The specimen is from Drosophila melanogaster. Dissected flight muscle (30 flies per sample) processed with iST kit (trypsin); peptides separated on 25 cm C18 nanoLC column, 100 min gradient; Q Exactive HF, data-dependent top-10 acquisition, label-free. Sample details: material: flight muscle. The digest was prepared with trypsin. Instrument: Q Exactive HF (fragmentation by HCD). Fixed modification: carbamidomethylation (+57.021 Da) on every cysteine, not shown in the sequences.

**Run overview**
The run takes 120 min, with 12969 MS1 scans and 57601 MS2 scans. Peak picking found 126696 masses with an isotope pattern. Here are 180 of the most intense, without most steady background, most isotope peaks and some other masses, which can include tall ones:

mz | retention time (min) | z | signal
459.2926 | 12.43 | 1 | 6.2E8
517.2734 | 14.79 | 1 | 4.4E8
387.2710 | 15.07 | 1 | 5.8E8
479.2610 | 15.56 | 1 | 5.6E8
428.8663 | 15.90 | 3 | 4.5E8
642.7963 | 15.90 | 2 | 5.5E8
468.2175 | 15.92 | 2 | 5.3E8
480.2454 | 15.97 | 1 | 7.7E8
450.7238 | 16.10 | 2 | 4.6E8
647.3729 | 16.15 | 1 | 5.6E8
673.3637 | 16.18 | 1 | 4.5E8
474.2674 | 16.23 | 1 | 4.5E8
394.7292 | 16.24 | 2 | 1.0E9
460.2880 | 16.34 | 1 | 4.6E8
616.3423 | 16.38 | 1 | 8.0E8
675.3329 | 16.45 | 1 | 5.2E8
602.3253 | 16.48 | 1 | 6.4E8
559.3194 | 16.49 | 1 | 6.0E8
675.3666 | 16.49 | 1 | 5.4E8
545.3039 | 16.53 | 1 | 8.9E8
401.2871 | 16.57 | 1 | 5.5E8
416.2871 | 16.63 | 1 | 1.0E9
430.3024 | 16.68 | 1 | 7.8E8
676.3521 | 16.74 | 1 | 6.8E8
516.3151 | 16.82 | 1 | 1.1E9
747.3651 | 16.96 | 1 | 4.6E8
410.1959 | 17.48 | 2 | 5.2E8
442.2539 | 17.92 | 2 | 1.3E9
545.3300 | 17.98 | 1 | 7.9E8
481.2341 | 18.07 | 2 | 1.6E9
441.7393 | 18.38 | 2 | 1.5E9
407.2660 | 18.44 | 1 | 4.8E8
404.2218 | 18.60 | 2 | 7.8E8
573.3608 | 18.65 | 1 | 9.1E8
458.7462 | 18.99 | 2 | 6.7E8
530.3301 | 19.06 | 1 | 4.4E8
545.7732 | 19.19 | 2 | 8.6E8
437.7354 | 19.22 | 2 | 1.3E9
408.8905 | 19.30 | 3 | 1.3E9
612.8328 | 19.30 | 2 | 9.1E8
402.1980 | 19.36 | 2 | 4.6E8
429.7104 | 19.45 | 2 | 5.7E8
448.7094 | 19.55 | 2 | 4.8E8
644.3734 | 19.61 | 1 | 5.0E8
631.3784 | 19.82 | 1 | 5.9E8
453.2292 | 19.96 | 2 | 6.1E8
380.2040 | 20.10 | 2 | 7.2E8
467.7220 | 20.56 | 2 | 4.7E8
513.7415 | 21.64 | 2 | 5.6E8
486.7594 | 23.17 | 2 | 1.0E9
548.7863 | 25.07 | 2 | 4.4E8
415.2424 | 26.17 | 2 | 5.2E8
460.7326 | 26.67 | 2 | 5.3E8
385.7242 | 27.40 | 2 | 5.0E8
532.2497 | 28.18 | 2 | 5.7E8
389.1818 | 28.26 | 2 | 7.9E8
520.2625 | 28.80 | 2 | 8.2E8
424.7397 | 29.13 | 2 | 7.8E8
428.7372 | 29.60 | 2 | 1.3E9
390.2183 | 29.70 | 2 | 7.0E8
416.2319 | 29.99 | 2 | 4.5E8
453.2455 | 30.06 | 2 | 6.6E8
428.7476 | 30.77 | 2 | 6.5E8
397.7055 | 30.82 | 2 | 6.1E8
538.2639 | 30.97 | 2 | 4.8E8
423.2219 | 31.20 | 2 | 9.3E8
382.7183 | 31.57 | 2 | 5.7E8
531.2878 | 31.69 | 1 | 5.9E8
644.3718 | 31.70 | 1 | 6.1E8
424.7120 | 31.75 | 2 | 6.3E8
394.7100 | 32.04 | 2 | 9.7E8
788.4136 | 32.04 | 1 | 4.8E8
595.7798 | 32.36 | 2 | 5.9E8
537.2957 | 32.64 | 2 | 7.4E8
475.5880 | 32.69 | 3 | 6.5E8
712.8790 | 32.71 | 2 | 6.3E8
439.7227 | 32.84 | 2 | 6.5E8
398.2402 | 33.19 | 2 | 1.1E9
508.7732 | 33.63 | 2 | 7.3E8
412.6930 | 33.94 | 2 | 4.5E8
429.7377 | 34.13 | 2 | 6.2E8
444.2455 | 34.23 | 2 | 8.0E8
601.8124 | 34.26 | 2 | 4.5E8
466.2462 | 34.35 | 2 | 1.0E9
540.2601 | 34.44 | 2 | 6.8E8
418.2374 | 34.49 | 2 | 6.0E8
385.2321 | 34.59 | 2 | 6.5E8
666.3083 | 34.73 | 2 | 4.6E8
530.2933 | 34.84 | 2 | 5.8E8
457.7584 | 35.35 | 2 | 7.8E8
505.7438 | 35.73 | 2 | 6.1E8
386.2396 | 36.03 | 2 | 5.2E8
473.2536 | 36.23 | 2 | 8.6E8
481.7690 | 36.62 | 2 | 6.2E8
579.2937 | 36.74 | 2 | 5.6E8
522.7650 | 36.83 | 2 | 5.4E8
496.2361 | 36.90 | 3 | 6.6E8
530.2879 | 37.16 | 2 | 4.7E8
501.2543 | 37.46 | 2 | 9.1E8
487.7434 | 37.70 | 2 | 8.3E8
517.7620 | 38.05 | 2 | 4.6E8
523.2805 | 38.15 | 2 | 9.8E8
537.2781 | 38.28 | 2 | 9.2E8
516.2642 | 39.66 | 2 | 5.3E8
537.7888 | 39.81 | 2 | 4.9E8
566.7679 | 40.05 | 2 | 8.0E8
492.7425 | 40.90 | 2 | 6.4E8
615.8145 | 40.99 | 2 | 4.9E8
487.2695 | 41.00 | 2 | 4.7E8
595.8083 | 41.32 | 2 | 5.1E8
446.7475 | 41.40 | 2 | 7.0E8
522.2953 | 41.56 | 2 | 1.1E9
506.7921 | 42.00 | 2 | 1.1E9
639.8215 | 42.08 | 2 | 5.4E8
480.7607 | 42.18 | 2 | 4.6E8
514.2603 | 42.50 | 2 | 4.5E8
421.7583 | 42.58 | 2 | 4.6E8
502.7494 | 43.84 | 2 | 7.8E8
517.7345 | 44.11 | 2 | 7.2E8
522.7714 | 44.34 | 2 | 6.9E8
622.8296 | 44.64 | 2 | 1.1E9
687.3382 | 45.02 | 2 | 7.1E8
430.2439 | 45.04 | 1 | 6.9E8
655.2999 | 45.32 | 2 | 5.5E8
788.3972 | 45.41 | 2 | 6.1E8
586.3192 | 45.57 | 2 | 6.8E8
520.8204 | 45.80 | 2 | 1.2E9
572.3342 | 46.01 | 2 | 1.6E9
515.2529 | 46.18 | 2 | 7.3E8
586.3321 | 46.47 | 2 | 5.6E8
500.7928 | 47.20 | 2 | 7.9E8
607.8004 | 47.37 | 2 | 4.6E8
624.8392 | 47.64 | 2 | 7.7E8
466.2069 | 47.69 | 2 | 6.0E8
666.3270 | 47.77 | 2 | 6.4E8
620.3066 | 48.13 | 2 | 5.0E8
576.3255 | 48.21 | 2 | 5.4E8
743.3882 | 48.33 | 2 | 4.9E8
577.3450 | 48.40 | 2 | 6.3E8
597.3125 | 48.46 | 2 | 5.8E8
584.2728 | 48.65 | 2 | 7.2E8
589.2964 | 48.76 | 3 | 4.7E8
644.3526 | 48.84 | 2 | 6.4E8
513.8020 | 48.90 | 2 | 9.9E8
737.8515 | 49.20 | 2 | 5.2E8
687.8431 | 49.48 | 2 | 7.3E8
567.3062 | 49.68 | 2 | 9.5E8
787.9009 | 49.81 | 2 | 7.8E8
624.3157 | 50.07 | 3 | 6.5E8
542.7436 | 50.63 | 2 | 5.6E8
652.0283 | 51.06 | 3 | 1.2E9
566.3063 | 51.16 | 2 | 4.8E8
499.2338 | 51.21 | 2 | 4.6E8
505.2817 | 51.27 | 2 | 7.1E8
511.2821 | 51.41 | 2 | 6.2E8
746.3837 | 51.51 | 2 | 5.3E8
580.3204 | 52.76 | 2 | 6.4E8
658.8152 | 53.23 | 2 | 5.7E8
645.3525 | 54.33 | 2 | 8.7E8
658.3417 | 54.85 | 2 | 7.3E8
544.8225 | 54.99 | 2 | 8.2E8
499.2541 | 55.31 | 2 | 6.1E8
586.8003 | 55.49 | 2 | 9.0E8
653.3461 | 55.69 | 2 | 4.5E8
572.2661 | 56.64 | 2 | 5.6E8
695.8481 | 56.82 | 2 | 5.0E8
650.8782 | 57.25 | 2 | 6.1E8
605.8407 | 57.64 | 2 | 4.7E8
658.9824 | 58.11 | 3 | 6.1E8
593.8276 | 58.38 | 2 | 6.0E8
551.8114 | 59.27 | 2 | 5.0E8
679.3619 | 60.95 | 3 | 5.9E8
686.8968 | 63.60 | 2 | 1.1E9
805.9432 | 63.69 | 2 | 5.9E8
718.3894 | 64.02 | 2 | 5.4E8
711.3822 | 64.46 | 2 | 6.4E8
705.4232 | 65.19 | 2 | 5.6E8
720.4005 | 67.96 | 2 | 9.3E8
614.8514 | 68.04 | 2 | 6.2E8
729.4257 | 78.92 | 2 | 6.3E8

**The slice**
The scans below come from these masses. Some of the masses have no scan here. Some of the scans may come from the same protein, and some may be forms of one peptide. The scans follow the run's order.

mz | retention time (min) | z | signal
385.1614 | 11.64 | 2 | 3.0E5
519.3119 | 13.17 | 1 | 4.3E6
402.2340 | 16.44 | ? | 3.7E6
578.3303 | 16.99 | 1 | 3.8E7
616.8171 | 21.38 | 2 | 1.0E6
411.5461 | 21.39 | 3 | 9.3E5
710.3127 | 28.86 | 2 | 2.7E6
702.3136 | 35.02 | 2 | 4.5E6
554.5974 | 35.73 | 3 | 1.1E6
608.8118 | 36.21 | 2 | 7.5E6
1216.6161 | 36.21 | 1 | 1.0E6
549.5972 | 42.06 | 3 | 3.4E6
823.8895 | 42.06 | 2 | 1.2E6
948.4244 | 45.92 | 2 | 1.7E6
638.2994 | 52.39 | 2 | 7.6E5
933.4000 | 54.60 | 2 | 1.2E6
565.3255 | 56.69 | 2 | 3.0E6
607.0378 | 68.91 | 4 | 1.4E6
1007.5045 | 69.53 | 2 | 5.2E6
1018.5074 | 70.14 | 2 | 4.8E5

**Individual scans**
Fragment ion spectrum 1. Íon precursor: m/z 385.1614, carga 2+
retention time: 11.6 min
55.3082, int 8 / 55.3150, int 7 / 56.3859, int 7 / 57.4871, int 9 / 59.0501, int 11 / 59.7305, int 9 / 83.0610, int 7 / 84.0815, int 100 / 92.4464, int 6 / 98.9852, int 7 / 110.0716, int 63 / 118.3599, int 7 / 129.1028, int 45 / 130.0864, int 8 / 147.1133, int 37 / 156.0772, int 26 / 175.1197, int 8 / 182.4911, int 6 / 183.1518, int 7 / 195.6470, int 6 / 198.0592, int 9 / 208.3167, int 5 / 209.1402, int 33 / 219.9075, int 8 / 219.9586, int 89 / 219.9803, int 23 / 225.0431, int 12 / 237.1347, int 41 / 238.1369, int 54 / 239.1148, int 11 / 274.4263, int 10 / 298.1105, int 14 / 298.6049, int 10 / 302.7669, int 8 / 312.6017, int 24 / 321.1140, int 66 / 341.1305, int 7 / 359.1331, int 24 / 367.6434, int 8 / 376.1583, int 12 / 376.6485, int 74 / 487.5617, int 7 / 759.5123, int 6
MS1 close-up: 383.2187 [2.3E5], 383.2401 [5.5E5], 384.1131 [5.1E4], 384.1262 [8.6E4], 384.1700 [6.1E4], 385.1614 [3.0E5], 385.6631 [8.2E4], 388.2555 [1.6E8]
Peak labels: none made
Best match: no peptide assigned

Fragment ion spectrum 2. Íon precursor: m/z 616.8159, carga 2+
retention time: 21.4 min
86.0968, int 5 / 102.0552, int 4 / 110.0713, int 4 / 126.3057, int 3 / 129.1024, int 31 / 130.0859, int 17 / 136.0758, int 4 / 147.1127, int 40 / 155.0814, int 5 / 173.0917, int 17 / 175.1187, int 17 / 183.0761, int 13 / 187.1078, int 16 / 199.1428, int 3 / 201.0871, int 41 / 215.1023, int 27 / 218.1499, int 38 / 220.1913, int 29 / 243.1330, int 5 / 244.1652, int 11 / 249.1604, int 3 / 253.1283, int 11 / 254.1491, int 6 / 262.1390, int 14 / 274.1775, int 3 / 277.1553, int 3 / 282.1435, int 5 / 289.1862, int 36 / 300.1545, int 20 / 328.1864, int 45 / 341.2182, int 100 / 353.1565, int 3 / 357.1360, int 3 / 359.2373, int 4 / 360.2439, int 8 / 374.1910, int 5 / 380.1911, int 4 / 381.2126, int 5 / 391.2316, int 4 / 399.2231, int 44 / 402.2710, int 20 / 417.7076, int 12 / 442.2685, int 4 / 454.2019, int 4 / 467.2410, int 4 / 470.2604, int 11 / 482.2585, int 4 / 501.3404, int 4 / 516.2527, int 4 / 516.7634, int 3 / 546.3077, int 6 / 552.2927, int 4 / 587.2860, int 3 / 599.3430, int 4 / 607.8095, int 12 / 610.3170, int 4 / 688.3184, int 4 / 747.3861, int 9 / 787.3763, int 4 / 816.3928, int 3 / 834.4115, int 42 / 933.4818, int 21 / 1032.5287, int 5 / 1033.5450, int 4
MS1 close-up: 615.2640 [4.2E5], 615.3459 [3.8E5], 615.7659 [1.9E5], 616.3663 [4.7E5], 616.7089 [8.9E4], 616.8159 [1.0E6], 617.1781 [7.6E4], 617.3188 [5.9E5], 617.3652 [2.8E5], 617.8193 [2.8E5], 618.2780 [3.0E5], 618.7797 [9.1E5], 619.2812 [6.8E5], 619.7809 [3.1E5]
Peak labels: 147.1127: y1, 218.1499: y2, 381.2126: y3, 482.2585: y4, 610.3170: y5, 747.3861: y6, 374.1910: y6 2+, 834.4115: y7, 417.7076: y7 2+, 933.4818: y8, 467.2410: y8 2+, 552.2927: y10 2+, 201.0871: b2, 300.1545: b3, 399.2231: b4, 129.1024: y1-H2O, 130.0859: y1-NH3, 816.3928: y7-H2O, 183.0761: b2-H2O, 282.1435: b3-H2O, 102.0552: a1, 173.0917: a2, 607.8095: parent-H2O 2+, 187.1078: int VS, 199.1428: int VV, 353.1565: int SHQ, 454.2019: int SHQT, 110.0713: Imm-H, 136.0758: Imm-Y
Best match: EAVVSHQTYAK
Confidence in the match: 99%
Competing matches: n/a
Protein: Carnitine O-Acetyl-Transferase, isoform A (CRAT, Q9VI16)

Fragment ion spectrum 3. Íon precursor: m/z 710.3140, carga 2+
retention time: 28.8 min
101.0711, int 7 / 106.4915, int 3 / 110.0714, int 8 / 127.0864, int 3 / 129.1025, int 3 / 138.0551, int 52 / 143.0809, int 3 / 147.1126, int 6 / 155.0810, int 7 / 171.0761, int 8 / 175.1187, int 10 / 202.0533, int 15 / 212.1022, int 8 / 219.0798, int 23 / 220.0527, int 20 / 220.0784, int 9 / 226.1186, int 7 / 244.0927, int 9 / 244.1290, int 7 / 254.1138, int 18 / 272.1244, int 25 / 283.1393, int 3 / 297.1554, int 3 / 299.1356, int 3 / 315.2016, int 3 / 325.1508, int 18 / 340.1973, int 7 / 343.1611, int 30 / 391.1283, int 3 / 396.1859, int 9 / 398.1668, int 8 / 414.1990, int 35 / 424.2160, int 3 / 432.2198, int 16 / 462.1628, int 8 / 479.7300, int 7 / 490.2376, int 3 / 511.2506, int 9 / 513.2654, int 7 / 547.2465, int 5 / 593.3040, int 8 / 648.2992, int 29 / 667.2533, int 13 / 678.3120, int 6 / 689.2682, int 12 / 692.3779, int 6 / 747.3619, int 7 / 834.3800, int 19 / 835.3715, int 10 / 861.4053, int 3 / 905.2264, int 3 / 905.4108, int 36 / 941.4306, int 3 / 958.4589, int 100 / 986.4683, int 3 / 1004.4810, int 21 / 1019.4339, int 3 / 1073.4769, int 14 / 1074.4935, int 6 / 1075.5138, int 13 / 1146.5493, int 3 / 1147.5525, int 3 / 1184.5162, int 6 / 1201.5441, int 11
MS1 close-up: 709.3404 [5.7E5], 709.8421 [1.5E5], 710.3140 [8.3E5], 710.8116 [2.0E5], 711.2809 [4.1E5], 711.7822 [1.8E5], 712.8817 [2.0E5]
Peak labels: 175.1187: y1, 432.2198: y3, 547.2465: y4, 648.2992: y5, 747.3619: y6, 861.4053: y7, 958.4589: y8, 479.7300: y8 2+, 1073.4769: y9, 1201.5441: y10, 219.0798: b2, 462.1628: b4, 941.4306: y8-NH3, 1184.5162: y10-NH3, 155.0810: b2-CH4SO, 283.1393: b3-CH4SO, 398.1668: b4-CH4SO, 678.3120: parent-CH4SO 2+, 391.1283: int M[Oxidation]QD, 101.0711: Imm-Q
Best match: AM[Oxidation]QDPNVTDQER
Confidence in the match: 99%
Competing matches: n/a
Protein: Carnitine O-Acetyl-Transferase, isoform A (CRAT, Q9VI16)

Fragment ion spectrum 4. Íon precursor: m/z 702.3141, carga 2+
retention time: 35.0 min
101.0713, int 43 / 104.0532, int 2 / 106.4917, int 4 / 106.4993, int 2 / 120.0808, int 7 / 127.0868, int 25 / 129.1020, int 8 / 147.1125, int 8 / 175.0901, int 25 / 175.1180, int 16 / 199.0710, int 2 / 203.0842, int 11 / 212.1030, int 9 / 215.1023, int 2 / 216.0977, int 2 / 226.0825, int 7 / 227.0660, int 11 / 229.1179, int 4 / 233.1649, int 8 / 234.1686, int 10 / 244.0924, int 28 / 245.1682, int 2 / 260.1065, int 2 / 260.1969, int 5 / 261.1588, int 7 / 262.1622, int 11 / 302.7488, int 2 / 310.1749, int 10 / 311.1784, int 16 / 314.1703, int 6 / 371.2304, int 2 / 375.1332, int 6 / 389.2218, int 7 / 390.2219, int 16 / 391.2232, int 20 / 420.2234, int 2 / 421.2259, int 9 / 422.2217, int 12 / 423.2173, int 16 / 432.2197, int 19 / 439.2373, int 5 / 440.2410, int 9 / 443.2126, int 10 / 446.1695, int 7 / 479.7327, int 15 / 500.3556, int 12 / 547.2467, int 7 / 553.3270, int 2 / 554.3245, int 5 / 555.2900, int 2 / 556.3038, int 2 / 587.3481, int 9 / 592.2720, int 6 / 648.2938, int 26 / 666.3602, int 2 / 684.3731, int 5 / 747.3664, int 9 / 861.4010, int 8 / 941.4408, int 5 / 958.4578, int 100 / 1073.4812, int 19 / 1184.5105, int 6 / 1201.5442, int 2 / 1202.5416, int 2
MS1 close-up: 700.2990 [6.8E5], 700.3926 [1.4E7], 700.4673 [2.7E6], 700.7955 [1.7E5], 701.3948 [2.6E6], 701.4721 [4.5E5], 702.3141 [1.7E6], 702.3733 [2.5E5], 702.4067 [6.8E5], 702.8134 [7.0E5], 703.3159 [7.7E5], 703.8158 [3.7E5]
Compared with scan 3, the neutral mass is about 16.00 Da lighter. Shared peaks include that scan's y4, y5, y6, y7, y8, y8 2+, y9 and y10. Moved by the same mass: that scan's b2 to 203.0842, b4 to 446.1695.
Peak labels: 175.1180: y1, 432.2197: y3, 547.2467: y4, 648.2938: y5, 747.3664: y6, 861.4010: y7, 958.4578: y8, 479.7327: y8 2+, 1073.4812: y9, 1201.5442: y10, 203.0842: b2, 446.1695: b4, 1184.5105: y10-NH3, 592.2720: y10-H2O 2+, 175.0901: a2, 212.1030: int PN, 216.0977: int QD-CO, 244.0924: int QD, 260.1065: int MQ, 375.1332: int MQD, 101.0713: Imm-Q, 104.0532: Imm-M, 1202.5416: y10 M+1
Best match: AMQDPNVTDQER
Confidence in the match: 99%
Competing matches: n/a
Protein: Carnitine O-Acetyl-Transferase, isoform A (CRAT, Q9VI16)

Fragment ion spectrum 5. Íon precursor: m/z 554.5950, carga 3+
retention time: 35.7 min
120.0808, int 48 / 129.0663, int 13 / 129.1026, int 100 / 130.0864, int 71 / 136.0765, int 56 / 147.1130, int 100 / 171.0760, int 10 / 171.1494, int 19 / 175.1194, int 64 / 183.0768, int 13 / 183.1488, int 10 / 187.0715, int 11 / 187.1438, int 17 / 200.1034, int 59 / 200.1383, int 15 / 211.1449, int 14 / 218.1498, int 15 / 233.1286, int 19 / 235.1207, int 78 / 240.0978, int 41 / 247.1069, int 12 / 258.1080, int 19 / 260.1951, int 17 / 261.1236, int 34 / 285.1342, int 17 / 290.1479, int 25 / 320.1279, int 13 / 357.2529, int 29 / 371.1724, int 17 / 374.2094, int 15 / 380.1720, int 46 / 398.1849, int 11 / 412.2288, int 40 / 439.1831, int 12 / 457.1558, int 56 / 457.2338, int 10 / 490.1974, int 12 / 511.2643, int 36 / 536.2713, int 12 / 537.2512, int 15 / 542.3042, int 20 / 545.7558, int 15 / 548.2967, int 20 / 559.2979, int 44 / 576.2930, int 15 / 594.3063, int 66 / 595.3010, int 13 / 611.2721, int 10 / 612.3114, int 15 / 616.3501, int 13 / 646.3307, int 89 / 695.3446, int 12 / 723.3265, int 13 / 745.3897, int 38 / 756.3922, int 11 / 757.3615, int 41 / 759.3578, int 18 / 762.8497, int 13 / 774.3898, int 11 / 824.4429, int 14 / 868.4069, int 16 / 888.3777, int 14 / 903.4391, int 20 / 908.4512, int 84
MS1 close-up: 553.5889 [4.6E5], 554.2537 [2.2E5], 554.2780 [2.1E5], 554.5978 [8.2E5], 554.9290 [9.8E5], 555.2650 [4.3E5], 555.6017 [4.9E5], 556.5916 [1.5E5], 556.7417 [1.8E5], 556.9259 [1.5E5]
Peak labels: 147.1130: y1, 218.1498: y2, 412.2288: y4, 559.2979: y5, 646.3307: y6, 774.3898: y7, 903.4391: y8, 762.8497: y13 2+, 235.1207: b2, 398.1849: b3, 511.2643: b4, 612.3114: b5, 759.3578: b6, 380.1720: b6 2+, 888.3777: b7, 129.1026: y1-H2O, 130.0864: y1-NH3, 200.1383: y2-H2O, 756.3922: y7-H2O, 757.3615: y7-NH3, 594.3063: b5-H2O, 371.1724: b6-H2O 2+, 233.1286: int PY-CO, 240.0978: int EQ-H2O, 258.1080: int EQ, 261.1236: int PY, 374.2094: int PYL, 120.0808: Imm-F, 136.0765: Imm-Y
Best match: HPYLTM[Oxidation]EQSFGHAK
Confidence in the match: 99%
Competing matches: n/a
Protein: EG:63B12.11 protein (EG:63B12.11, O97419)

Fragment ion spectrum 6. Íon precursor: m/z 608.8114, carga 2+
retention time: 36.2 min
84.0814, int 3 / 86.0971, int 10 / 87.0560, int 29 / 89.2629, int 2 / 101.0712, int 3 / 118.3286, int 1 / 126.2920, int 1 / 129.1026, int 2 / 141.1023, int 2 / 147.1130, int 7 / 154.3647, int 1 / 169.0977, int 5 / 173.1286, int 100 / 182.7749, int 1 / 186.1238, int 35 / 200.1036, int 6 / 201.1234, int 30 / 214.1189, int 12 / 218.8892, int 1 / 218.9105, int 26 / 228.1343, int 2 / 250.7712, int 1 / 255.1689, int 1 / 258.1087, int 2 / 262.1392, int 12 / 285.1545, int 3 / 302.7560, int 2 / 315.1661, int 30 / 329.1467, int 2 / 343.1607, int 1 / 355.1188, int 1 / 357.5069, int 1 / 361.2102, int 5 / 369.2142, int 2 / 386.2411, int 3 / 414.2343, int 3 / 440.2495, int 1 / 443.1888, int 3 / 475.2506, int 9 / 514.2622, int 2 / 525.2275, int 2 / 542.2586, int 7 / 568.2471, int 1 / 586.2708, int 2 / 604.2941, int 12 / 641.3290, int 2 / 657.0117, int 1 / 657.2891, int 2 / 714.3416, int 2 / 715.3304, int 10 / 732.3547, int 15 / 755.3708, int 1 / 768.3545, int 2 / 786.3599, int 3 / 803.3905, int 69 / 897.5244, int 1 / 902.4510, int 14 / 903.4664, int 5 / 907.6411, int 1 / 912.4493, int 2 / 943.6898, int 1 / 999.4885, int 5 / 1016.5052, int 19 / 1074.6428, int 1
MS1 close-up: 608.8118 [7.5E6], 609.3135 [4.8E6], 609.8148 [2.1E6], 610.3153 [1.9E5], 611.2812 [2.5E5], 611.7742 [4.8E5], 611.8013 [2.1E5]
Peak labels: 147.1130: y1, 262.1392: y2, 361.2102: y3, 475.2506: y4, 604.2941: y5, 732.3547: y6, 803.3905: y7, 902.4510: y8, 1016.5052: y9, 201.1234: b2, 315.1661: b3, 414.2343: b4, 129.1026: y1-H2O, 714.3416: y6-H2O, 715.3304: y6-NH3, 786.3599: y7-NH3, 173.1286: a2, 386.2411: a4, 186.1238: int NV-CO, 200.1036: int AQ, 214.1189: int NV, 228.1343: int LN, 258.1087: int QE, 285.1545: int NVA, 329.1467: int AQE, 343.1607: int ENV, 443.1888: int AQEN, 84.0814: Imm-K-NH3, 86.0971: Imm-L/I, 87.0560: Imm-N, 101.0712: Imm-Q
Best match: SLNVAQENVDK
Confidence in the match: 99%
Competing matches: n/a
Protein: Carnitine O-Acetyl-Transferase, isoform A (CRAT, Q9VI16)

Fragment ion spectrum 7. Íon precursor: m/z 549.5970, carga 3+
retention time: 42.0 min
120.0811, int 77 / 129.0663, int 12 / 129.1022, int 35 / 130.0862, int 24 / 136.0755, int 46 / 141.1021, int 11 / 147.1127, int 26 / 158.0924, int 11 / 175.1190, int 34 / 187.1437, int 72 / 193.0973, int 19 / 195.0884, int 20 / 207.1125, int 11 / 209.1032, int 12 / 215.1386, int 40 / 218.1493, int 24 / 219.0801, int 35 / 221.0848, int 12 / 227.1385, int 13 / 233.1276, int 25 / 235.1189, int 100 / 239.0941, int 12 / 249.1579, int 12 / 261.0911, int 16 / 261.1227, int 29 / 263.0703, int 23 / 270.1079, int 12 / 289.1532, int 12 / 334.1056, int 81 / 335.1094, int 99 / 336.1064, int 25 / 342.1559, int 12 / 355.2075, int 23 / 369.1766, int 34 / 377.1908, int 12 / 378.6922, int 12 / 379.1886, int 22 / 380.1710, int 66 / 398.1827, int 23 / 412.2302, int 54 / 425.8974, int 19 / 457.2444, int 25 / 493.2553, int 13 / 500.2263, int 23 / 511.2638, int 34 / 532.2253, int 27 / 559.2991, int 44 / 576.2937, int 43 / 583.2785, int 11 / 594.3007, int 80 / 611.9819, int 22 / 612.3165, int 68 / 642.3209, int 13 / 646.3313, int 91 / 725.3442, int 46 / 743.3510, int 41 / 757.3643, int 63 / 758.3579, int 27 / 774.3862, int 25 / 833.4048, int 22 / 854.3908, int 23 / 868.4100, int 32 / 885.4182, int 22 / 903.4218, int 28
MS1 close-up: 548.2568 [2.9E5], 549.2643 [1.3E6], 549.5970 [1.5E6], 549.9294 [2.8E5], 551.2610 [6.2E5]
Peak labels: 147.1127: y1, 218.1493: y2, 355.2075: y3, 412.2302: y4, 559.2991: y5, 646.3313: y6, 774.3862: y7, 903.4218: y8, 235.1189: b2, 398.1827: b3, 511.2638: b4, 612.3165: b5, 743.3510: b6, 129.1022: y1-H2O, 130.0862: y1-NH3, 757.3643: y7-NH3, 378.6922: y7-H2O 2+, 379.1886: y7-NH3 2+, 885.4182: y8-H2O, 380.1710: b3-H2O, 493.2553: b4-H2O, 594.3007: b5-H2O, 725.3442: b6-H2O, 854.3908: b7-H2O, 187.1437: int LT-CO, 195.0884: int GH, 209.1032: int HA, 215.1386: int LT, 233.1276: int PY-CO, 261.0911: int ME, 261.1227: int PY, 342.1559: int FGH, 120.0811: Imm-F, 136.0755: Imm-Y
Best match: HPYLTMEQSFGHAK selected as M+1
Confidence in the match: 99%
Competing matches: n/a
Protein: EG:63B12.11 protein (EG:63B12.11, O97419)

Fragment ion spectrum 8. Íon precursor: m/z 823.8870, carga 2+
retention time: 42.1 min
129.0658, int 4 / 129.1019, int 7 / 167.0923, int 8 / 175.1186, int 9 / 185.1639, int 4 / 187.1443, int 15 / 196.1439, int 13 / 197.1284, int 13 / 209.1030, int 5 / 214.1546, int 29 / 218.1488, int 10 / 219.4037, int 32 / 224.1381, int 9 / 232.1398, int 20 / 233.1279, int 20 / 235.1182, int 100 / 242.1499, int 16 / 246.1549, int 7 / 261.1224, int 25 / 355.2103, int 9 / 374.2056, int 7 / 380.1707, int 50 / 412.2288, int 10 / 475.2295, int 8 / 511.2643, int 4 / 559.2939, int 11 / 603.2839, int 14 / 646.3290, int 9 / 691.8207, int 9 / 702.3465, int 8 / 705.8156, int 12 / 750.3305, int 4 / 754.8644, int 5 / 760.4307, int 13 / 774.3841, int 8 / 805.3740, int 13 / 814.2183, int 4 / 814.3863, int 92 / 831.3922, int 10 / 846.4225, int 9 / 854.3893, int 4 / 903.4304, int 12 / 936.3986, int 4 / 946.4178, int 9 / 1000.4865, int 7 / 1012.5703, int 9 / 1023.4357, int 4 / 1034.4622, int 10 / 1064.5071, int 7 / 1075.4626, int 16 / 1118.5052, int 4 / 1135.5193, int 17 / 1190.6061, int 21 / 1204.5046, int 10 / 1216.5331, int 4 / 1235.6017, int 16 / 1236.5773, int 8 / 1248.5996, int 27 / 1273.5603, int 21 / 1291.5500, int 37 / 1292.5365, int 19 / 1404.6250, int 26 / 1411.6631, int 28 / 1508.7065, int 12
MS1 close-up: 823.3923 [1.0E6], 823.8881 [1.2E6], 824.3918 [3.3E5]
Peak labels: 218.1488: y2, 355.2103: y3, 412.2288: y4, 559.2939: y5, 646.3290: y6, 774.3841: y7, 903.4304: y8, 1034.4622: y9, 1135.5193: y10, 1248.5996: y11, 1411.6631: y12, 1508.7065: y13, 754.8644: y13 2+, 235.1182: b2, 511.2643: b4, 750.3305: b13 2+, 129.1019: y1-H2O, 1118.5052: y10-NH3, 380.1707: b3-H2O, 854.3893: b7-H2O, 1216.5331: b10-H2O, 1273.5603: b11-H2O, 705.8156: b12-H2O 2+, 814.3863: parent-H2O 2+, 209.1030: int HA, 233.1279: int PY-CO, 261.1224: int PY, 374.2056: int PYL
Best match: HPYLTMEQSFGHAK selected as M+1
Confidence in the match: 90%
Competing matches: n/a
Protein: EG:63B12.11 protein (EG:63B12.11, O97419)

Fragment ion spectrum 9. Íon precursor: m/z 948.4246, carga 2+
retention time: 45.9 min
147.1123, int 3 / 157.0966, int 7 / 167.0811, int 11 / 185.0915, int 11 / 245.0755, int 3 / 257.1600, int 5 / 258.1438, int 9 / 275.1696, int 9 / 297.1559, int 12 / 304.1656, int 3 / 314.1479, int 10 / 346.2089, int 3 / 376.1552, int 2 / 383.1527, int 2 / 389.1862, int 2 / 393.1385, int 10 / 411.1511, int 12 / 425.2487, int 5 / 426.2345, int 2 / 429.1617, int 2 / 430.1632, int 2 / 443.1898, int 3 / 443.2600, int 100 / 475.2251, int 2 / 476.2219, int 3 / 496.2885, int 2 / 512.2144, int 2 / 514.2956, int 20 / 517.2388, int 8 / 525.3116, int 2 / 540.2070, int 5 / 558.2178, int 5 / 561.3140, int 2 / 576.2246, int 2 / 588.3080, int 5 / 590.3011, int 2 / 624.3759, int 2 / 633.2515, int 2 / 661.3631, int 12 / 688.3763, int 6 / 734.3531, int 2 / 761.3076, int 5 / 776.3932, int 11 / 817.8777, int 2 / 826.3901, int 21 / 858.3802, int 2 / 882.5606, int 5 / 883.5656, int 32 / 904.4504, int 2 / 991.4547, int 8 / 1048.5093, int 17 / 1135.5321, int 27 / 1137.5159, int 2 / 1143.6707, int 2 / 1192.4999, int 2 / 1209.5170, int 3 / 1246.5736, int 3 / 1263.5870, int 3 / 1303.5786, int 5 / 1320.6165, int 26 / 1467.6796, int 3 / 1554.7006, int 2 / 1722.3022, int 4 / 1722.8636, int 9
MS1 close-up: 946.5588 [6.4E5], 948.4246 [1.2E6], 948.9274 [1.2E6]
Peak labels: 147.1123: y1, 275.1696: y2, 346.2089: y3, 443.2600: y4, 514.2956: y5, 661.3631: y6, 776.3932: y7, 904.4504: y8, 1048.5093: y10, 1135.5321: y11, 1263.5870: y12, 1320.6165: y13, 1467.6796: y14, 734.3531: y14 2+, 1554.7006: y15, 826.3901: y16 2+, 245.0755: b2, 429.1617: b4, 576.2246: b5, 633.2515: b6, 761.3076: b7, 257.1600: y2-H2O, 258.1438: y2-NH3, 425.2487: y4-H2O, 426.2345: y4-NH3, 1246.5736: y12-NH3, 1303.5786: y13-NH3, 817.8777: y16-NH3 2+, 411.1511: b4-H2O, 558.2178: b5-H2O, 157.0966: int PS-CO, 167.0811: int PS-H2O, 185.0915: int PS, 297.1559: int PAQ, 517.2388: int PSFGQ
Best match: EDPSFGQSGSQDFAPAQK
Confidence in the match: 99%
Competing matches: n/a
Protein: Carnitine O-Acetyl-Transferase, isoform A (CRAT, Q9VI16)

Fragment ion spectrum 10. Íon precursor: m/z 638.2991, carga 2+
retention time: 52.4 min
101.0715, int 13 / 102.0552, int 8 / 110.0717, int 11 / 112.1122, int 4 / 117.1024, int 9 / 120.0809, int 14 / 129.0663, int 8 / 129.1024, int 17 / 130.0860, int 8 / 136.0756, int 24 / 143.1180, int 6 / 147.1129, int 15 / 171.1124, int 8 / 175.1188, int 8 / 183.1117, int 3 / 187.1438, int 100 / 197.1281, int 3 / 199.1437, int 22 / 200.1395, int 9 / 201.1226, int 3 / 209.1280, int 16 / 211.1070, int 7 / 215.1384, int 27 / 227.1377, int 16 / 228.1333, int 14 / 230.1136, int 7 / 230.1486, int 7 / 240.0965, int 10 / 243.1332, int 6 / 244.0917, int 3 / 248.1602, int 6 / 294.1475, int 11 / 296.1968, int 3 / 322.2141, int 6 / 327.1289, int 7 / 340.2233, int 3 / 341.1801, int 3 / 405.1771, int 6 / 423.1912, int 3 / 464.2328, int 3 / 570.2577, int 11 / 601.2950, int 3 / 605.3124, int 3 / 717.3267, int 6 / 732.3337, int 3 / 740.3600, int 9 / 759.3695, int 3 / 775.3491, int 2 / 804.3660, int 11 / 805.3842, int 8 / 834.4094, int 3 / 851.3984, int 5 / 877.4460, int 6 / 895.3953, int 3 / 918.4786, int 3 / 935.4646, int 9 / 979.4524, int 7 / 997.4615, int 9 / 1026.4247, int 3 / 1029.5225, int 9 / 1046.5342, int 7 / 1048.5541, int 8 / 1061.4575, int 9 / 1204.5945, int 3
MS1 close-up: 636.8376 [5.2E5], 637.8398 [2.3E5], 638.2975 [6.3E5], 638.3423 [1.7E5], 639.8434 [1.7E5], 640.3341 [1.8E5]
Peak labels: 147.1129: y1, 294.1475: y2, 423.1912: y3, 570.2577: y4, 717.3267: y5, 804.3660: y6, 1061.4575: y8, 215.1384: b2, 129.1024: y1-H2O, 130.0860: y1-NH3, 230.1486: y2-CH4SO, 405.1771: y3-H2O, 740.3600: y6-CH4SO, 997.4615: y8-CH4SO, 197.1281: b2-H2O, 187.1438: a2, 101.0715: Imm-Q, 102.0552: Imm-E, 120.0809: Imm-F
Best match: TLEQSFFEM[Oxidation]K
Confidence in the match: 99%
Competing matches: n/a
Protein: Carnitine O-Acetyl-Transferase, isoform A (CRAT, Q9VI16)

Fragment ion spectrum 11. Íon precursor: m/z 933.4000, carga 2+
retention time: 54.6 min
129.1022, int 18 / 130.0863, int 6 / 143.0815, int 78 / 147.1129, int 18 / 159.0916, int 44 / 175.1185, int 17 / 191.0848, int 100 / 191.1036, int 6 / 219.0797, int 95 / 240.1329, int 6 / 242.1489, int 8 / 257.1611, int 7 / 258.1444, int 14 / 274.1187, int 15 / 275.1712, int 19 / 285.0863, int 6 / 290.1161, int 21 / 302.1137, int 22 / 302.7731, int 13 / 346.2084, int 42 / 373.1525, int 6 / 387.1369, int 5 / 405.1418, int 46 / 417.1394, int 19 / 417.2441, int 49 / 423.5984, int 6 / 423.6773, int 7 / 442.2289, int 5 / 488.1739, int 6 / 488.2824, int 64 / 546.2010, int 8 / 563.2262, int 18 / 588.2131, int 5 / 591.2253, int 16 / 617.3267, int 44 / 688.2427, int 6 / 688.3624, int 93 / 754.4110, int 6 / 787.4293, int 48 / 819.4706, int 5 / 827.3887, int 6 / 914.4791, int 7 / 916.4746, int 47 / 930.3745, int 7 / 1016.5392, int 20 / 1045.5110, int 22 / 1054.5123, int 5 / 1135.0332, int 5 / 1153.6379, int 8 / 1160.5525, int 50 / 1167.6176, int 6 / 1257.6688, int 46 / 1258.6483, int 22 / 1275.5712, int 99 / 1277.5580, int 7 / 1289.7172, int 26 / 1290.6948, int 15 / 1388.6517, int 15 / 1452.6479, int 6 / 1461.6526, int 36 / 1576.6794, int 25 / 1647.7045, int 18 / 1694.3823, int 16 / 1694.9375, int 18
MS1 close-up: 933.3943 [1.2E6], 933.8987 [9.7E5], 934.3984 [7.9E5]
Peak labels: 147.1129: y1, 275.1712: y2, 346.2084: y3, 417.2441: y4, 488.2824: y5, 617.3267: y6, 688.3624: y7, 787.4293: y8, 916.4746: y9, 1045.5110: y10, 1160.5525: y11, 1275.5712: y12, 1461.6526: y13, 1576.6794: y14, 1647.7045: y15, 219.0797: b2, 290.1161: b3, 405.1418: b4, 591.2253: b5, 129.1022: y1-H2O, 130.0863: y1-NH3, 257.1611: y2-H2O, 258.1444: y2-NH3, 387.1369: b4-H2O, 688.2427: b6-H2O, 191.0848: a2, 563.2262: a5, 143.0815: int AA, 274.1187: int DW-CO, 302.1137: int DW, 373.1525: int ADW, 417.1394: int DWD, 488.1739: int ADWD, 159.0916: Imm-W
Best match: SMADWDDEEVAEAAAQK
Confidence in the match: 99%
Competing matches: n/a
Protein: LP03547p (Srlp, Q9VG69)

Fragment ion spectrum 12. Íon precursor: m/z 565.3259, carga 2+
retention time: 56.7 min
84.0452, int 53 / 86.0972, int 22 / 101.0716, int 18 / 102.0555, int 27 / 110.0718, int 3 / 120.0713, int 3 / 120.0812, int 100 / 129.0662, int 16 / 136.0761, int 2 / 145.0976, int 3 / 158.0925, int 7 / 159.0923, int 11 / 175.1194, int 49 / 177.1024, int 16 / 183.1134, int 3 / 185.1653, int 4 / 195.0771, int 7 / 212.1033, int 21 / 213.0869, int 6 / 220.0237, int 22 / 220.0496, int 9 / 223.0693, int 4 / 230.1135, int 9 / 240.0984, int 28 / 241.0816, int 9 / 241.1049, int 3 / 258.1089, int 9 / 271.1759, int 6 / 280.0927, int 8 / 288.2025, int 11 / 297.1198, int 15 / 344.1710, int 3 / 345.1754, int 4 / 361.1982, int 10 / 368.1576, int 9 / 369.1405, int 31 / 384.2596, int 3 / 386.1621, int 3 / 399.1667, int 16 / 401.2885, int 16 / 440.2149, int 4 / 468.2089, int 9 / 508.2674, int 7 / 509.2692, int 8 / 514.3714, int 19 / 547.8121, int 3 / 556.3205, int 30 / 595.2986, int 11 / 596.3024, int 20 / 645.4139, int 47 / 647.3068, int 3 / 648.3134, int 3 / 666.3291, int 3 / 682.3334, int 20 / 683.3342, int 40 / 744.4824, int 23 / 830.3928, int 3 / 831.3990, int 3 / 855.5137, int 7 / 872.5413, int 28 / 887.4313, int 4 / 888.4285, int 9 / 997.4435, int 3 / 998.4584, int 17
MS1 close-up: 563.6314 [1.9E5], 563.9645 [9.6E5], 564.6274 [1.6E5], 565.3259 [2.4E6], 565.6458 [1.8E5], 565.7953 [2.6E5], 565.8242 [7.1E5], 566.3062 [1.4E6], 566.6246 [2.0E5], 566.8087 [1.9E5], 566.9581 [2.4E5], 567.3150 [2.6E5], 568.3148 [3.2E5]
Peak labels: 175.1194: y1, 288.2025: y2, 401.2885: y3, 514.3714: y4, 645.4139: y5, 744.4824: y6, 872.5413: y7, 258.1089: b2, 158.0925: y1-NH3, 271.1759: y2-NH3, 384.2596: y3-NH3, 855.5137: y7-NH3, 240.0984: b2-H2O, 241.0816: b2-NH3, 368.1576: b3-H2O, 369.1405: b3-NH3, 468.2089: b4-NH3, 101.0716: a1, 230.1135: a2, 556.3205: parent-H2O 2+, 84.0452: Imm-E-H2O, 86.0972: Imm-L/I, 102.0555: Imm-E
Best match: QEQVMLLLR
Confidence in the match: 99%
Competing matches: n/a
Protein: EG:63B12.11 protein (EG:63B12.11, O97419)

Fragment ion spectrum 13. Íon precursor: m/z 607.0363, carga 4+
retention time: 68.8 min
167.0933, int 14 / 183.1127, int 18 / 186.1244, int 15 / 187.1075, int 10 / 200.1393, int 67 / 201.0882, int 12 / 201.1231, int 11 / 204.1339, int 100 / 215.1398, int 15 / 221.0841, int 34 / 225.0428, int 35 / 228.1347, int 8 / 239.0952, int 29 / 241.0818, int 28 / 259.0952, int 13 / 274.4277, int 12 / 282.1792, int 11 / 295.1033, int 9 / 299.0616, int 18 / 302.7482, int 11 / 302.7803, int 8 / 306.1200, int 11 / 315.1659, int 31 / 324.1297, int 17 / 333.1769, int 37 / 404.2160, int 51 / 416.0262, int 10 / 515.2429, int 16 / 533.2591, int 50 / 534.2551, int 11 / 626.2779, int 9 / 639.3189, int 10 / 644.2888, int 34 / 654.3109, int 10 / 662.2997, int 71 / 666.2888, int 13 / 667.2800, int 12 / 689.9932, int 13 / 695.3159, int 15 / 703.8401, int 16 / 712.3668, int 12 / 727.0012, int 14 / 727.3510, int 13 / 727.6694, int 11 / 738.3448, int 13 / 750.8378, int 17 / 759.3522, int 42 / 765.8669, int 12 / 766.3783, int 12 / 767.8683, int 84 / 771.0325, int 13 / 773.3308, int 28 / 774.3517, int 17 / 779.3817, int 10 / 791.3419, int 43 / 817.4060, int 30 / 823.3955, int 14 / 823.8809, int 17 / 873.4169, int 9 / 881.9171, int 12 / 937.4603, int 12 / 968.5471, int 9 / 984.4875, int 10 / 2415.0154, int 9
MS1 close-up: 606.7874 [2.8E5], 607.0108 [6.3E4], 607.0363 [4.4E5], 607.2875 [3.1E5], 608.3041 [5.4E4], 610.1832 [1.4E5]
Peak labels: none made
Best match: no peptide assigned

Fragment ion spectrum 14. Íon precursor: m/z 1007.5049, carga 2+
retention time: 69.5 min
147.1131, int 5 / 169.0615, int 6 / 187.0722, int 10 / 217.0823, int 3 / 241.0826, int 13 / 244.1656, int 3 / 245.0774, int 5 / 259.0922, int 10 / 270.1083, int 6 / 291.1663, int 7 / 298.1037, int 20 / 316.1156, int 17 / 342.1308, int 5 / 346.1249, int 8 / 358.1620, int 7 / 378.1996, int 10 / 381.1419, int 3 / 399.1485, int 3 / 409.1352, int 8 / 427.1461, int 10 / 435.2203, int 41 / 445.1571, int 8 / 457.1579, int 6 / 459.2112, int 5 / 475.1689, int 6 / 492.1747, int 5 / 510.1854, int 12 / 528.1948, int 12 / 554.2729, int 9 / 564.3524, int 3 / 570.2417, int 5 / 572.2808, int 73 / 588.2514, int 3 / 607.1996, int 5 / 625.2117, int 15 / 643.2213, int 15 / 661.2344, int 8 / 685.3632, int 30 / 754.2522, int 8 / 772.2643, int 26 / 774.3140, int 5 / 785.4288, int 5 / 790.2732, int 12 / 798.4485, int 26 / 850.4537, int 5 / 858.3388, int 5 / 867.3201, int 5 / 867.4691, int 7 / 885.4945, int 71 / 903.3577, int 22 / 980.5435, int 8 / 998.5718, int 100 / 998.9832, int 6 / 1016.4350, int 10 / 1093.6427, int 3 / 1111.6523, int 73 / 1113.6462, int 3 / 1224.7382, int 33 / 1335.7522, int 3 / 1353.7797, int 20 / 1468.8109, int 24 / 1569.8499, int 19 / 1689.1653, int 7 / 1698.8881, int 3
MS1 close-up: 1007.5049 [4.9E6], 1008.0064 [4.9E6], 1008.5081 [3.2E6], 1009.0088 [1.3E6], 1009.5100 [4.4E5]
Peak labels: 147.1131: y1, 291.1663: y3, 378.1996: y4, 435.2203: y5, 572.2808: y6, 685.3632: y7, 798.4485: y8, 885.4945: y9, 998.5718: y10, 1111.6523: y11, 1224.7382: y12, 1353.7797: y13, 1468.8109: y14, 1569.8499: y15, 785.4288: y15 2+, 1698.8881: y16, 187.0722: b2, 316.1156: b3, 445.1571: b4, 661.2344: b6, 790.2732: b7, 903.3577: b8, 1016.4350: b9, 554.2729: y6-H2O, 867.4691: y9-H2O, 980.5435: y10-H2O, 1093.6427: y11-H2O, 1335.7522: y13-H2O, 169.0615: b2-H2O, 298.1037: b3-H2O, 427.1461: b4-H2O, 528.1948: b5-H2O, 643.2213: b6-H2O, 772.2643: b7-H2O, 998.9832: parent-NH3 2+, 217.0823: int TD, 241.0826: int EE-H2O, 245.0774: int DE, 259.0922: int EE, 346.1249: int ETD, 358.1620: int DEL, 459.2112: int TDEL, 475.1689: int EETD
Best match: EGEETDELILSLIHGSGSK
Confidence in the match: 99%
Competing matches: n/a
Protein: Carnitine O-Acetyl-Transferase, isoform A (CRAT, Q9VI16)

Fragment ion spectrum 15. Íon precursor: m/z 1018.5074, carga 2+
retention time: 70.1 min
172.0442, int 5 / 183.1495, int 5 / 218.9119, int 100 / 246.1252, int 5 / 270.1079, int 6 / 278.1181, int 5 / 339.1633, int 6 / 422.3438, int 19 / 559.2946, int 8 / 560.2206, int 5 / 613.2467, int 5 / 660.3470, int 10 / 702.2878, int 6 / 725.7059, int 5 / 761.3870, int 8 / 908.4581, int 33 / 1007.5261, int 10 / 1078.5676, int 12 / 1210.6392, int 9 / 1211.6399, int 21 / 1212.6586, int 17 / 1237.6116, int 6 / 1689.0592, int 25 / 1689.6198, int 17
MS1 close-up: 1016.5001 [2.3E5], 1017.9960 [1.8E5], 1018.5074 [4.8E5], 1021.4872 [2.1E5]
Peak labels: none made
Best match: no confident match

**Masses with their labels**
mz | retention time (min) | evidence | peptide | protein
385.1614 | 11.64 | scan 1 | unknown | -
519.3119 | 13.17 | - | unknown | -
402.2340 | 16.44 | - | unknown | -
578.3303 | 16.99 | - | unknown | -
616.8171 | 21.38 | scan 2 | EAVVSHQTYAK | CRAT
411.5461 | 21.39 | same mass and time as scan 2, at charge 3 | EAVVSHQTYAK | CRAT
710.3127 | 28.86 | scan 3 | AM[Oxidation]QDPNVTDQER | CRAT
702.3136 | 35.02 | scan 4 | AMQDPNVTDQER | CRAT
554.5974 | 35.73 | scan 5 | HPYLTM[Oxidation]EQSFGHAK | EG:63B12.11
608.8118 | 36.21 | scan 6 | SLNVAQENVDK | CRAT
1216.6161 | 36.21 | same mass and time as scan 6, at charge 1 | SLNVAQENVDK | CRAT
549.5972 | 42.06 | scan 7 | HPYLTMEQSFGHAK selected as M+1 | EG:63B12.11
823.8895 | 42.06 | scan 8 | HPYLTMEQSFGHAK selected as M+1 | EG:63B12.11
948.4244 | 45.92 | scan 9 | EDPSFGQSGSQDFAPAQK | CRAT
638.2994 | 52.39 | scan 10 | TLEQSFFEM[Oxidation]K | CRAT
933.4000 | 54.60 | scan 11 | SMADWDDEEVAEAAAQK | Srlp
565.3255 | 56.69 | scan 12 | QEQVMLLLR | EG:63B12.11
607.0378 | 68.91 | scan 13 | unknown | -
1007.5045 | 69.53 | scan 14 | EGEETDELILSLIHGSGSK | CRAT
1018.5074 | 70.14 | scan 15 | unknown | -

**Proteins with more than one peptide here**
- Scans 2, 3, 4, 6, 9, 10 and 14: 6 peptides of Carnitine O-Acetyl-Transferase, isoform A (CRAT, Q9VI16). These scans cover residues 328-346, 395-412, 425-435, 514-525, 531-541 and 639-648 of its 662 residues.
- Scans 5, 7, 8 and 12: 2 peptides of EG:63B12.11 protein (EG:63B12.11, O97419). These scans cover residues 43-65 of its 106 residues.